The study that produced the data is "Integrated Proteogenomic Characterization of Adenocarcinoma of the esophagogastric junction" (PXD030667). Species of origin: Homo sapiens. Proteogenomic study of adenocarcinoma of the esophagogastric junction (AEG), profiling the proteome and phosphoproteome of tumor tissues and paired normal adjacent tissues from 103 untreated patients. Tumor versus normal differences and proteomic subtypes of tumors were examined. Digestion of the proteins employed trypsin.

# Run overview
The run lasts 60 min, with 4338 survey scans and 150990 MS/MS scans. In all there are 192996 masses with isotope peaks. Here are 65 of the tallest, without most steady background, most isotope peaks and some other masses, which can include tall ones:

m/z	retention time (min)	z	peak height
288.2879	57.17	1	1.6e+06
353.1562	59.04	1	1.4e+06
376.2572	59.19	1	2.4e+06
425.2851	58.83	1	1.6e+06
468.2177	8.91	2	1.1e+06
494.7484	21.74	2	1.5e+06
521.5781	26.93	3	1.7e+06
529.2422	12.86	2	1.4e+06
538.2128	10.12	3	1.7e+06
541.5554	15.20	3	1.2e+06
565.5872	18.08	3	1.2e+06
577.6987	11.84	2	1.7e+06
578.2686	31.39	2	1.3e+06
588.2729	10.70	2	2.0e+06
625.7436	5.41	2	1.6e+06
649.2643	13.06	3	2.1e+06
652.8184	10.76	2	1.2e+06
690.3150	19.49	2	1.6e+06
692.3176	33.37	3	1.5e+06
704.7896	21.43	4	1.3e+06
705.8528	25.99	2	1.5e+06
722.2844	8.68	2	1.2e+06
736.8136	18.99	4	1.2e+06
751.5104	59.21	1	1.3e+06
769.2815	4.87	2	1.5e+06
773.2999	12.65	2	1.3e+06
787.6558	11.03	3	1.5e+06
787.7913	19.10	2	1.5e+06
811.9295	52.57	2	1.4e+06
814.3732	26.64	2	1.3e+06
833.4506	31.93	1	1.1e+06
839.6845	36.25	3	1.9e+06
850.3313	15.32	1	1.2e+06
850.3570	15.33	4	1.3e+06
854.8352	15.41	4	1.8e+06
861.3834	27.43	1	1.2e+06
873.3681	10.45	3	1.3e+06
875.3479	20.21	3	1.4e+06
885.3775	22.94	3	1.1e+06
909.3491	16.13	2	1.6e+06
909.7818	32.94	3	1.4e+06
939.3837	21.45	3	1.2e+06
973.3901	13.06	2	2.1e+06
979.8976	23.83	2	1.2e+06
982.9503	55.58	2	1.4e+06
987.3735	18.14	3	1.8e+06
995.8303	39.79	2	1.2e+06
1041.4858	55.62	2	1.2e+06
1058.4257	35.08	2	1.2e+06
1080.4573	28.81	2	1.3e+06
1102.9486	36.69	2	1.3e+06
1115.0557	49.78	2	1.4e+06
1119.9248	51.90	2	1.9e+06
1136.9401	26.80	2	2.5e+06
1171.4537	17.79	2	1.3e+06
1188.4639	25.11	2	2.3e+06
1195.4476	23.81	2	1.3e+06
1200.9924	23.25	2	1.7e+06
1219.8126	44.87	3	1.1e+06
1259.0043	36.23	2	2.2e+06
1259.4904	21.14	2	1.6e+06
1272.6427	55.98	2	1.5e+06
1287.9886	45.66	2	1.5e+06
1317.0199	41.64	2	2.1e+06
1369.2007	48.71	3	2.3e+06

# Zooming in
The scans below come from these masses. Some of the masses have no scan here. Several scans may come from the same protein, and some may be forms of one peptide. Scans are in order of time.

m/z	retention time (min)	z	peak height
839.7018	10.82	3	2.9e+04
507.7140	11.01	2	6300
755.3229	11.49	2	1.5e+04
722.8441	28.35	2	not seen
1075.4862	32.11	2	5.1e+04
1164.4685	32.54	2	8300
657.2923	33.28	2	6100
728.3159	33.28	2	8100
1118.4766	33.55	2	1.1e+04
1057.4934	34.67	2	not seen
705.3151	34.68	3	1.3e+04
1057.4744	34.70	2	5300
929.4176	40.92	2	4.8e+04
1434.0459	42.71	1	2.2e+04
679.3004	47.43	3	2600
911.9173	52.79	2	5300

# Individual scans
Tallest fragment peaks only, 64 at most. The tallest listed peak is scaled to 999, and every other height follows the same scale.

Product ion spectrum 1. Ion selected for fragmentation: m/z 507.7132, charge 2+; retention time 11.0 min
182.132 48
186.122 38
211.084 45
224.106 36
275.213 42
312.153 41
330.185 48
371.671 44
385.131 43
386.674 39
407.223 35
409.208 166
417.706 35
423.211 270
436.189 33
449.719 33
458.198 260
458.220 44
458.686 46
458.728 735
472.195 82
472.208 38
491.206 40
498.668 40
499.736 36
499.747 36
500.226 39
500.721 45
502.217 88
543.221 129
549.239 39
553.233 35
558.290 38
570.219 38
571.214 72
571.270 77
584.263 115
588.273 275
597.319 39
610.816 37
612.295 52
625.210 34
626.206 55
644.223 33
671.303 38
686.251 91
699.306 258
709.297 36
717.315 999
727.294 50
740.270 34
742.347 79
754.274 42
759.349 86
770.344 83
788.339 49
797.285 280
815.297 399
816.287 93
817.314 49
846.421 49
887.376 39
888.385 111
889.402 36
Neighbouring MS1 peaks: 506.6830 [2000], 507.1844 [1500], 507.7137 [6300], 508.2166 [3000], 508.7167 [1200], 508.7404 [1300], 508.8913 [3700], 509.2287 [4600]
Ion assignments: 686.251 y5+ | 815.297 y6+ +E | 472.195 y7++ +K | 458.220 b4+ | 588.273 y5-H3PO4+ | 717.315 y6-H3PO4+ | 797.285 y6-H2O+ | 423.211 y7-H3PO4++ | 182.132 b2-H2O+ | 312.153 b3-NH3+ | 584.263 b6-H3PO4+ | 770.344 b7-H3PO4+ | 458.728 precursor-H3PO4++
First choice: AKEEGS[Phospho]WK, probability 99%
Source protein: Sodium/potassium-transporting ATPase subunit beta-1 (ATP1B1, P05026)

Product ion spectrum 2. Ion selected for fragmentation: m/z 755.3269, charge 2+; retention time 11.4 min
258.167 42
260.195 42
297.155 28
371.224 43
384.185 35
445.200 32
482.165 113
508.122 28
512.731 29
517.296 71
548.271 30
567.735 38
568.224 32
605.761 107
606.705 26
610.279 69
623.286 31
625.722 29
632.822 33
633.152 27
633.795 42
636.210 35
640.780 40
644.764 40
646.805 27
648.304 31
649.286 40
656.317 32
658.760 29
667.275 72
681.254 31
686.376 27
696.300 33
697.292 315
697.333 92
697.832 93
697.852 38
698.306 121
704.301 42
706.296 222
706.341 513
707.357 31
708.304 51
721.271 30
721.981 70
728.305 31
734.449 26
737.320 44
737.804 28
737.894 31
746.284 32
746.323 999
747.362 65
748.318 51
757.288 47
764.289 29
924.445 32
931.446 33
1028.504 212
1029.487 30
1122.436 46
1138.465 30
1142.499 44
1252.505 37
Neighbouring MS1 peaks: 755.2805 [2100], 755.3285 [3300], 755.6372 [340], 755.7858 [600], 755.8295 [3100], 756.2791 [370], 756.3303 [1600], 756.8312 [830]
Ion assignments: 260.195 y2+ +LK | 517.296 y4+ +QE | 931.446 y8+ | 1028.504 y9+ +P | 1252.505 y11+ +GS[Phospho] | 482.165 b4+ | 764.289 b7+ +PGQ | 371.224 y3-H2O+ | 297.155 b3-H2O+ | 384.185 b4-H3PO4+ | 746.284 b7-H2O+ | 706.341 precursor-H3PO4++ | 746.323 precursor-H2O++
First choice: EKGS[Phospho]PGQNDQELK, probability 99%
Source protein: tRNA dimethylallyltransferase (TRIT1, Q9H3H1)

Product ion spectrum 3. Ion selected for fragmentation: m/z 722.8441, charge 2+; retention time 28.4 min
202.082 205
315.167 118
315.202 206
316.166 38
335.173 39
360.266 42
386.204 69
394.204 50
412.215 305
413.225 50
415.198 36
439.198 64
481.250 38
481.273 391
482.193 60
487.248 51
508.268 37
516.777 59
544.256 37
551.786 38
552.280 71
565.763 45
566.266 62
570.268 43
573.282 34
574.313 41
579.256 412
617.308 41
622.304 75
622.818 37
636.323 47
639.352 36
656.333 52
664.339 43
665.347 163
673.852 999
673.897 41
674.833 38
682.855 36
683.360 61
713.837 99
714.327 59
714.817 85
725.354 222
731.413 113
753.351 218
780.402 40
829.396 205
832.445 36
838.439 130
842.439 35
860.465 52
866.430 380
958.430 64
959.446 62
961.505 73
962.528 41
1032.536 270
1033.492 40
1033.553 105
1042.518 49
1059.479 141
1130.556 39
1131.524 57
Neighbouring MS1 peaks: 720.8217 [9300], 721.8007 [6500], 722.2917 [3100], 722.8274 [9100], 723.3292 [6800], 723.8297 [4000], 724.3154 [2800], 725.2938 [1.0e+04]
Ion assignments: 315.202 y3+ +PAK | 482.193 y4+ +S[Phospho] | 579.256 y5+ +P | 829.396 y7+ +HI | 415.198 y7++ | 958.430 y8+ +E | 1059.479 y9+ +T | 565.763 y10++ +A | 622.304 y11++ +I | 202.082 b2+ +SN | 315.167 b3+ +I | 386.204 b4+ +A | 487.248 b5+ +T | 753.351 b7+ +EH | 866.430 b8+ +I | 481.273 y5-H3PO4+ | 731.413 y7-H3PO4+ | 860.465 y8-H3PO4+ | 961.505 y9-H3PO4+ | 481.250 y9-H3PO4++ | 1032.536 y10-H3PO4+ | 516.777 y10-H3PO4++ | 725.354 a7+ | 838.439 a8+ | 673.852 precursor-H3PO4++ | 713.837 precursor-H2O++ | 714.327 precursor-NH3++ | 566.266 y10++ isotope
First choice: SNIATEHIPS[Phospho]PAK, probability 99%
Source protein: Hydroxymethylglutaryl-CoA synthase, cytoplasmic (HMGCS1, Q01581)

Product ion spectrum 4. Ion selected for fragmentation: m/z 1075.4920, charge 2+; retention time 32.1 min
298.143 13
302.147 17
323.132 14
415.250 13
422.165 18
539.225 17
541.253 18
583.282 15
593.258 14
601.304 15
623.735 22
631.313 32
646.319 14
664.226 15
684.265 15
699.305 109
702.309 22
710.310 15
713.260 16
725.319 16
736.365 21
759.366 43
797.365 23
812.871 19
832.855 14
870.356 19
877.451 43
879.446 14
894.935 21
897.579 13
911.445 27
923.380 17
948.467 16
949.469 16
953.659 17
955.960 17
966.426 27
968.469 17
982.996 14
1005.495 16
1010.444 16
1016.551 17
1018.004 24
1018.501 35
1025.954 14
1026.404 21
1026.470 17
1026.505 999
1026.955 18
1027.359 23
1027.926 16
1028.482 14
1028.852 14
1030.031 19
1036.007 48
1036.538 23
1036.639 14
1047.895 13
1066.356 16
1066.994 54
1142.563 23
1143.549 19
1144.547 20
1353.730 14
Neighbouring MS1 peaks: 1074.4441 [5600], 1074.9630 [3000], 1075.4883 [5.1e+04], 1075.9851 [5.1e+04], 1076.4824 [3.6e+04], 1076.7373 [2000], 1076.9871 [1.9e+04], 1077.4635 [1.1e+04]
Ion assignments: 631.313 y6+ | 759.366 y8+ +GA | 1353.730 y14+ | 877.451 y17++ +RED | 302.147 y3-NH3+ | 982.996 y20-H3PO4++ | 699.305 b7-H3PO4+ | 911.445 b9-H3PO4+ | 968.469 b10-H3PO4+ | 1026.505 precursor-H3PO4++ | 1066.994 precursor-NH3++
First choice: SAAS[Phospho]REDLVGPEVGASPQSGR, probability 60% or S[Phospho]AASREDLVGPEVGASPQSGR, probability 30%
Positional isomers that this scan does not fully resolve.
Source protein: Ras-specific guanine nucleotide-releasing factor RalGPS2 (RALGPS2, Q86X27)

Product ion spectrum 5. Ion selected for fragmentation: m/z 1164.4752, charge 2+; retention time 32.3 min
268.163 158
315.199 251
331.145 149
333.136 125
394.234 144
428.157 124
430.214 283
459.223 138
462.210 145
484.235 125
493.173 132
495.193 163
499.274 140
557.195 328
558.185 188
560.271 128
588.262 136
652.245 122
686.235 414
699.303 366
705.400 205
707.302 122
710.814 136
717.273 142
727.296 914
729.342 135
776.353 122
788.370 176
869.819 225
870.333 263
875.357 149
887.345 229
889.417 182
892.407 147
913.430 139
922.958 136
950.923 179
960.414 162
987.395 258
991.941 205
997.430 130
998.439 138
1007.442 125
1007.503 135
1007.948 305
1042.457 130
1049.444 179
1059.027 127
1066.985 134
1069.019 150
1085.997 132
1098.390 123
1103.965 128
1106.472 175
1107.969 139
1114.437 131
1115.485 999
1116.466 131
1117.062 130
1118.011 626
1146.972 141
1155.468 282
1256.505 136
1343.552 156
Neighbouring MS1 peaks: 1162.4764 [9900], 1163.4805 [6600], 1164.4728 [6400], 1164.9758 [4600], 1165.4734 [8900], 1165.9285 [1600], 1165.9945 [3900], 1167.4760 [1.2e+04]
Ion assignments: 557.195 y4+ | 686.235 y5+ +E | 987.395 y8+ +TSI | 331.145 b3+ +AC[Carbamidomethyl]V | 430.214 b4+ +V | 727.296 b6+ +C[Carbamidomethyl]H | 1007.442 b18++ | 459.223 y4-H3PO4+ | 588.262 y5-H3PO4+ | 788.370 y7-H3PO4+ | 889.417 y8-H3PO4+ | 998.439 b18-H2O++ | 699.303 a6+ | 1115.485 precursor-H3PO4++ | 1155.468 precursor-H2O++
First choice: AC[Carbamidomethyl]VVC[Carbamidomethyl]HPSDSLDTSIEKNS[Phospho]E, probability 90%
Source protein: Adenosine receptor A3 (ADORA3, P0DMS8)

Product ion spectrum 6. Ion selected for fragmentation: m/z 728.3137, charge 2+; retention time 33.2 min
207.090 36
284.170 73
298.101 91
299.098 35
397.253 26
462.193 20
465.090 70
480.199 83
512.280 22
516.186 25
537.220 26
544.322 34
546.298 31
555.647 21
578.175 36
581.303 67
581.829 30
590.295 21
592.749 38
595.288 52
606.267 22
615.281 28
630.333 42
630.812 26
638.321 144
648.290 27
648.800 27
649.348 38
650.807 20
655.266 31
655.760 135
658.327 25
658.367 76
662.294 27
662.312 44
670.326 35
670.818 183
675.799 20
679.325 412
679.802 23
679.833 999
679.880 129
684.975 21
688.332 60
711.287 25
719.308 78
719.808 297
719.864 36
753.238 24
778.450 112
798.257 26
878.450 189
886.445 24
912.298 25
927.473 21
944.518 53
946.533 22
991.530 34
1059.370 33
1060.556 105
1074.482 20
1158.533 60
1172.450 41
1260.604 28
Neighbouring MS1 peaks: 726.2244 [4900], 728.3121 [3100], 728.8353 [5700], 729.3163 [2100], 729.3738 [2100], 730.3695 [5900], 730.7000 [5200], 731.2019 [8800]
Ion assignments: 284.170 y2+ +HK | 397.253 y3+ +I | 544.322 y4+ +F | 658.367 y5+ +N | 878.450 y7+ +GY | 991.530 y8+ +L | 1158.533 y9+ +S[Phospho] | 648.290 y10++ +H | 298.101 b2+ +C[Carbamidomethyl]H | 465.090 b3+ +S[Phospho] | 578.175 b4+ +L | 798.257 b6+ +GY | 912.298 b7+ +N | 1059.370 b8+ +F | 1172.450 b9+ +I | 655.266 b10++ +H | 1060.556 y9-H3PO4+ | 480.199 b4-H3PO4+ | 537.220 b5-H3PO4+ | 1074.482 b9-H3PO4+ | 606.267 b10-H3PO4++ | 679.325 precursor-H3PO4++ | 719.308 precursor-H2O++ | 719.808 precursor-NH3++
First choice: C[Carbamidomethyl]HS[Phospho]LGYNFIHK, probability 99%
Source protein: Ras-specific guanine nucleotide-releasing factor RalGPS2 (RALGPS2, Q86X27)

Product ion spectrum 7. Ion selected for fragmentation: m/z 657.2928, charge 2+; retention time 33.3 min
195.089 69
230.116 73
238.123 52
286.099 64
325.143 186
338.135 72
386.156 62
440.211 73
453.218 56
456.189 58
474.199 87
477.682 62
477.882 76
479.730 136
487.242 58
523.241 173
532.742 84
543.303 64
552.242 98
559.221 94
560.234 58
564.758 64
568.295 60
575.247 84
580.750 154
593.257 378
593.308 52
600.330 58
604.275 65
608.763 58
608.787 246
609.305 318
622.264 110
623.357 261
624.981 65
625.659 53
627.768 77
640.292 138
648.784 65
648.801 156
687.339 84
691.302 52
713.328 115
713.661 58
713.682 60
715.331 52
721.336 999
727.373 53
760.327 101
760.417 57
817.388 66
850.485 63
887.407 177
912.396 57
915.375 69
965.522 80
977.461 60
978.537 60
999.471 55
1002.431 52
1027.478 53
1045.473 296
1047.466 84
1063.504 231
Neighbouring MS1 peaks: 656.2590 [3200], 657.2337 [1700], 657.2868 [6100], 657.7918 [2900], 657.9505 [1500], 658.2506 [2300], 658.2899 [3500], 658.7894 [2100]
Ion assignments: 338.135 y3+ +SMT | 593.257 y6+ +PSA | 622.264 b6+ | 721.336 b7+ +V | 453.218 b9++ +PS | 1063.504 b11+ +AS | 575.247 y6-H2O+ | 623.357 b7-H3PO4+ | 887.407 b9-H2O+ | 479.730 b10-H2O++ | 965.522 b11-H3PO4+ | 1045.473 b11-H2O+ | 523.241 b11-H2O++ | 648.784 precursor-NH3++ | 474.199 int. PSASM
First choice: RLS[Phospho]GGAVPSASMT, probability 65% or another sequence or form, probability 35%
Source protein: Protein NDRG4 (NDRG4, Q9ULP0), if the peptide is right

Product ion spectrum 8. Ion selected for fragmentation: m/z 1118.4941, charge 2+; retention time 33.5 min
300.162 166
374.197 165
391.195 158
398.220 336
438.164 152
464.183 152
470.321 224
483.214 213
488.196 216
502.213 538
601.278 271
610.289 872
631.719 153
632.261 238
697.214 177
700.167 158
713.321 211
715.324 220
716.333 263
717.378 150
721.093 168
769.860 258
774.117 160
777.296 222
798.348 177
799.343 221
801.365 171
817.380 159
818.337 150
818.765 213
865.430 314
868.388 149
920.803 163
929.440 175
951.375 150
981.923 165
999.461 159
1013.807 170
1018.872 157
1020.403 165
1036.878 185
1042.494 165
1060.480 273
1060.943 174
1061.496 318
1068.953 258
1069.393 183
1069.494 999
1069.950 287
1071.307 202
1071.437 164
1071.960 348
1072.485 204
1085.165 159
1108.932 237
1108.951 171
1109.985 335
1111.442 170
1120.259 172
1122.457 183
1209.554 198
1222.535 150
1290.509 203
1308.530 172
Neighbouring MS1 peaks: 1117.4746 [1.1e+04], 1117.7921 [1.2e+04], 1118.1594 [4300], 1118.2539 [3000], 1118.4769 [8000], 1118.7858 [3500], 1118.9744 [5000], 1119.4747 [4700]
Ion assignments: 398.220 y3+ +HNK | 610.289 y5+ +PD | 777.296 y6+ +S[Phospho] | 502.213 b5+ | 601.278 b6+ +V | 715.324 b7+ +N | 929.440 b9+ +TI | 865.430 y8-H3PO4+ | 1209.554 y11-H3PO4+ | 1290.509 y11-NH3+ | 798.348 b8-H2O+ | 799.343 b8-NH3+ | 1069.494 precursor-H3PO4++ | 1109.985 precursor-NH3++
First choice: LDSDAVNTIESQSVS[Phospho]PDHNK, probability 80% or another sequence or form, probability 20%
Source protein: tRNA dimethylallyltransferase (TRIT1, Q9H3H1), if the peptide is right

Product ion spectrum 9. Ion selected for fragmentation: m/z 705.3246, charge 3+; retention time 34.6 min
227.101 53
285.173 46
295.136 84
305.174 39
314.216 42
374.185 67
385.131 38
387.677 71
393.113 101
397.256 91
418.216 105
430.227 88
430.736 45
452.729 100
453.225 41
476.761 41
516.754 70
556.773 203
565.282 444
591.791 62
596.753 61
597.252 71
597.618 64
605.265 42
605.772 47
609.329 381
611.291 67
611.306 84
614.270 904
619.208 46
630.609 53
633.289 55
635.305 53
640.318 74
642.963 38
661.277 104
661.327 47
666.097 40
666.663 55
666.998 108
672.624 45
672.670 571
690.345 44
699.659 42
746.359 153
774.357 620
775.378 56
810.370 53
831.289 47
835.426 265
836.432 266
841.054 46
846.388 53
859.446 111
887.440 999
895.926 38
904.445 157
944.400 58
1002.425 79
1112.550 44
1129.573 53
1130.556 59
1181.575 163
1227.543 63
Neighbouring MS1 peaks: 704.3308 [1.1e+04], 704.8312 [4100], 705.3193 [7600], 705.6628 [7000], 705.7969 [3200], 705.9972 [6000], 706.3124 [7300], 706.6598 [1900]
Ion assignments: 397.256 y3+ +LHK | 609.329 y5+ +PD | 305.174 y5++ | 835.426 y7+ +PE | 418.216 y7++ | 1002.425 y8+ +S[Phospho] | 1227.543 y10+ +PQ | 614.270 y10++ | 944.400 y15++ | 611.291 b5+ | 774.357 b6+ +Y | 387.677 b6++ | 887.440 b7+ +I | 1112.550 b9+ +PQ | 556.773 b9++ | 904.445 y8-H3PO4+ | 452.729 y8-H3PO4++ | 516.754 y9-H3PO4++ | 1129.573 y10-H3PO4+ | 565.282 y10-H3PO4++ | 605.265 y10-H2O++ | 1181.575 b10-H3PO4+ | 810.370 b14-H3PO4++ | 746.359 a6+ | 859.446 a7+ | 672.670 precursor-H3PO4+++ | 699.659 precursor-NH3+++ | 227.101 int. PE | 393.113 int. PQS[Phospho] | 619.208 int. PQS[Phospho]PE | 605.772 y10-H2O++ isotope | 836.432 y7+ isotope
First choice: LISHC[Carbamidomethyl]YIPQS[Phospho]PEPDLHK, probability 99%
Source protein: Protein tyrosine phosphatase domain-containing protein 1 (PTPDC1, A2A3K4)

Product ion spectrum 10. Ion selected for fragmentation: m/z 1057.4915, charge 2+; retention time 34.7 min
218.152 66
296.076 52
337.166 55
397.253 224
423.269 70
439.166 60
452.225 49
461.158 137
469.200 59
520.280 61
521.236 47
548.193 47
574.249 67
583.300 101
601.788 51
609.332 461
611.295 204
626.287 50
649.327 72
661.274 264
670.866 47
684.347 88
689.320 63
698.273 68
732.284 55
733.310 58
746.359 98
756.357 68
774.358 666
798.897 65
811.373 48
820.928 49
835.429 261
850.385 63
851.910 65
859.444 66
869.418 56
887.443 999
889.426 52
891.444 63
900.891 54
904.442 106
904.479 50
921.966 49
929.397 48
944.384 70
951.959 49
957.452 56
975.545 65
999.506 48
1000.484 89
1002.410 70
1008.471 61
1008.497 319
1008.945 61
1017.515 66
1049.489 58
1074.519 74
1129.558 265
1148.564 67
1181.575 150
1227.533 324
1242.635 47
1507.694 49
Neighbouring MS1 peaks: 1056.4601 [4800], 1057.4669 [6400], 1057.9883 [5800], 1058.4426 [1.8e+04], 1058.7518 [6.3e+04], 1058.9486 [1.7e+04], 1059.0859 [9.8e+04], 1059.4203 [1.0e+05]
Same neutral mass as scan 9, at another charge and at about the same time. The peaks in common include that scan's b5+, b6+, b7+, y3+, y5+, y7+ and y10+.
Ion assignments: 397.253 y3+ +LHK | 609.332 y5+ +PD | 835.429 y7+ +PE | 1227.533 y10+ +PQS[Phospho] | 900.891 y14++ | 611.295 b5+ | 774.358 b6+ +Y | 887.443 b7+ +I | 904.442 y8-H3PO4+ | 1129.558 y10-H3PO4+ | 1242.635 y11-H3PO4+ | 851.910 y14-H3PO4++ | 951.959 y16-H3PO4++ | 1181.575 b10-H3PO4+ | 583.300 a5+ | 746.359 a6+ | 859.444 a7+ | 1008.497 precursor-H3PO4++ | 461.158 int. HC[Carbamidomethyl]Y | 548.193 int. SHC[Carbamidomethyl]Y | 689.320 int. PEPDLH
First choice: LISHC[Carbamidomethyl]YIPQS[Phospho]PEPDLHK, probability 99%
Source protein: Protein tyrosine phosphatase domain-containing protein 1 (PTPDC1, A2A3K4)

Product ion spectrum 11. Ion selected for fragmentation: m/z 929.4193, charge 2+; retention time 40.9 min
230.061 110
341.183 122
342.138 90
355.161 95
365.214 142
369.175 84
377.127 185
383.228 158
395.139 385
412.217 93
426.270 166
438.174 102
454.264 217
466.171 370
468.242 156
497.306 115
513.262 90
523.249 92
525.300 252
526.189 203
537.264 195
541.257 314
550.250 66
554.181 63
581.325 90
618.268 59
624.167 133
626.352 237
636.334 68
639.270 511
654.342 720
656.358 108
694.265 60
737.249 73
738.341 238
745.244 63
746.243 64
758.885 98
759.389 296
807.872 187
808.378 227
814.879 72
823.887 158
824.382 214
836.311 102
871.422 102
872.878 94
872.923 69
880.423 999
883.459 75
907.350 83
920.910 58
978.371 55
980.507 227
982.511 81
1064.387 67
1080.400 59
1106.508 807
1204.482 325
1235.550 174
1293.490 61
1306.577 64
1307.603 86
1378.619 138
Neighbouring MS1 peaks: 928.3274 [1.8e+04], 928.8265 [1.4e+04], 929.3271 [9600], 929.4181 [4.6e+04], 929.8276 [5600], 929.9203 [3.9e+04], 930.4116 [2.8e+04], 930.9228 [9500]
Ion assignments: 342.138 y3+ +GEH | 624.167 y5+ +S[Phospho]N[Deamidated] | 737.249 y6+ +I | 836.311 y7+ +V | 907.350 y8+ +A | 978.371 y9+ +A | 1204.482 y11+ +PE | 872.878 y17++ | 383.228 b4+ | 454.264 b5+ +A | 525.300 b6+ +A | 654.342 b7+ +E | 526.189 y5-H3PO4+ | 639.270 y6-H3PO4+ | 738.341 y7-H3PO4+ | 1106.508 y11-H3PO4+ | 1235.550 y12-H3PO4+ | 618.268 y12-H3PO4++ | 1306.577 y13-H3PO4+ | 694.265 y13-NH3++ | 823.887 y17-H3PO4++ | 365.214 b4-H2O+ | 636.334 b7-H2O+ | 426.270 a5+ | 497.306 a6+ | 626.352 a7+ | 880.423 precursor-H3PO4++ | 920.910 precursor-NH3++ | 369.175 int. AAEP | 412.217 int. PATAA | 468.242 int. PEAAV | 541.257 int. PATAAE | 581.325 int. PEAAVI | 824.382 y17-H3PO4++ isotope
First choice: LPATAAEPEAAVIS[Phospho]N[Deamidated]GEH, probability 70% or another sequence or form, probability 30%
Source protein: Hydroxymethylglutaryl-CoA synthase, cytoplasmic (HMGCS1, Q01581), if the peptide is right

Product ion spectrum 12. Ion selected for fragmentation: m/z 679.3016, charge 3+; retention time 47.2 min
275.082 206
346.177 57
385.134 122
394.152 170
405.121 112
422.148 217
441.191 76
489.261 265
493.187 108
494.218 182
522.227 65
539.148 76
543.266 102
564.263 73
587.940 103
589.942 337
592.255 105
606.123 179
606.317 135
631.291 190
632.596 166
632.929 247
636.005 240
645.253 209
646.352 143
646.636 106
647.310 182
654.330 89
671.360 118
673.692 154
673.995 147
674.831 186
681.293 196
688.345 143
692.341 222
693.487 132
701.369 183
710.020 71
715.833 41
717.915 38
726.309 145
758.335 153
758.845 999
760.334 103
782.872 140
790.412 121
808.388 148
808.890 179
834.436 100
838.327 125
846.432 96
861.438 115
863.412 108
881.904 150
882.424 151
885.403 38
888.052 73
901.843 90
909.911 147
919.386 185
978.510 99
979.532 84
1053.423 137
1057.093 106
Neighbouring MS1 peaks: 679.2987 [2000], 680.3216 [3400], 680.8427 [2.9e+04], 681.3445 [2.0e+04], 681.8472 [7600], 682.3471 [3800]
Ion assignments: 346.177 y3+ +NGR | 489.261 y9++ | 758.335 y13++ | 587.940 y15+++ +FV | 909.911 y16++ +G | 275.082 b3+ +C[Carbamidomethyl]GG | 422.148 b4+ +F | 592.255 b6+ +VA | 646.636 precursor-H3PO4+++
First choice: C[Carbamidomethyl]GGFVAWNS[Phospho]LGQPHVNGR, probability 90%
Source protein: Protein phosphatase Mn(2+)-dependent 1K (PPM1K, Q8N3J5)

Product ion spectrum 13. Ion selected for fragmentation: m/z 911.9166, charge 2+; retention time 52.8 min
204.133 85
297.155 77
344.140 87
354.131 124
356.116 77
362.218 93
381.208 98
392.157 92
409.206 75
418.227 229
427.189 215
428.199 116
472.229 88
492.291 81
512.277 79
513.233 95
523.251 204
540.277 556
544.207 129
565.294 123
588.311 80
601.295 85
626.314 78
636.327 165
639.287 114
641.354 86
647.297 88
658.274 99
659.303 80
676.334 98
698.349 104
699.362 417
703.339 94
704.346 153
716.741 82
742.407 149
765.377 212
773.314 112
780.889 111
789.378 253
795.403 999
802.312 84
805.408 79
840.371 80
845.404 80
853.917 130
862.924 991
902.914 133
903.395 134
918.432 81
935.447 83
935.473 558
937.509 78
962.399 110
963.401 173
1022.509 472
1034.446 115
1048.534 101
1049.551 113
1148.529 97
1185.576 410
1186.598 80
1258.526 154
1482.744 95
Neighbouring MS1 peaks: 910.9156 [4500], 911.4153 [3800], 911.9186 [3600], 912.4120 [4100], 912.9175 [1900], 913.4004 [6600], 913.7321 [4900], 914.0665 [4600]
Ion assignments: 418.227 y4+ | 565.294 y5+ +F | 636.327 y6+ +A | 765.377 y7+ +E | 935.473 y9+ +GL | 1022.509 y10+ +S | 1185.576 y11+ +Y | 1258.526 b11+ | 805.408 y15-H3PO4++ | 845.404 y15-H2O++ | 427.189 b4-H3PO4+ | 540.277 b5-H3PO4+ | 703.339 b6-H3PO4+ | 862.924 precursor-H3PO4++ | 902.914 precursor-H2O++ | 903.395 precursor-NH3++
First choice: DKNS[Phospho]IYSGLEAFGDVK, probability 99%
Source protein: Hydroxymethylglutaryl-CoA synthase, cytoplasmic (HMGCS1, Q01581)

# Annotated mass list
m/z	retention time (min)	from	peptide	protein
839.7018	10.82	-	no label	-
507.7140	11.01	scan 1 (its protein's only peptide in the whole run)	AKEEGS[Phospho]WK	ATP1B1 (rests on one peptide)
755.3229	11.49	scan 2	EKGS[Phospho]PGQNDQELK	TRIT1
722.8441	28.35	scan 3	SNIATEHIPS[Phospho]PAK	HMGCS1
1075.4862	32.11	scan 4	SAAS[Phospho]REDLVGPEVGASPQSGR (site uncertain)	RALGPS2
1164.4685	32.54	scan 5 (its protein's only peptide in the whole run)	AC[Carbamidomethyl]VVC[Carbamidomethyl]HPSDSLDTSIEKNS[Phospho]E	ADORA3 (rests on one peptide)
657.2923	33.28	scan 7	RLS[Phospho]GGAVPSASMT (uncertain)	NDRG4, if the peptide is right
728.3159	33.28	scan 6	C[Carbamidomethyl]HS[Phospho]LGYNFIHK	RALGPS2
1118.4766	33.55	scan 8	LDSDAVNTIESQSVS[Phospho]PDHNK (uncertain)	TRIT1, if the peptide is right
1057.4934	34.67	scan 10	LISHC[Carbamidomethyl]YIPQS[Phospho]PEPDLHK	PTPDC1
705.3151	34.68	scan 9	LISHC[Carbamidomethyl]YIPQS[Phospho]PEPDLHK	PTPDC1
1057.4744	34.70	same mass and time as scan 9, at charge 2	LISHC[Carbamidomethyl]YIPQS[Phospho]PEPDLHK	PTPDC1
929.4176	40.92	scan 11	LPATAAEPEAAVIS[Phospho]N[Deamidated]GEH (uncertain)	HMGCS1, if the peptide is right
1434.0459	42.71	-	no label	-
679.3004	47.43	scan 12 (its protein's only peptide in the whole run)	C[Carbamidomethyl]GGFVAWNS[Phospho]LGQPHVNGR	PPM1K (rests on one peptide)
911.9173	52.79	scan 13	DKNS[Phospho]IYSGLEAFGDVK	HMGCS1

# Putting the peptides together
- Scans 3 and 13: 2 peptides of Hydroxymethylglutaryl-CoA synthase, cytoplasmic (HMGCS1, Q01581). These scans cover residues 290-305 and 486-498 of its 520 residues. Scan 11 may belong here too.
- Scans 4 and 6: 2 peptides of Ras-specific guanine nucleotide-releasing factor RalGPS2 (RALGPS2, Q86X27). These scans cover residues 293-313 and 341-351 of its 583 residues.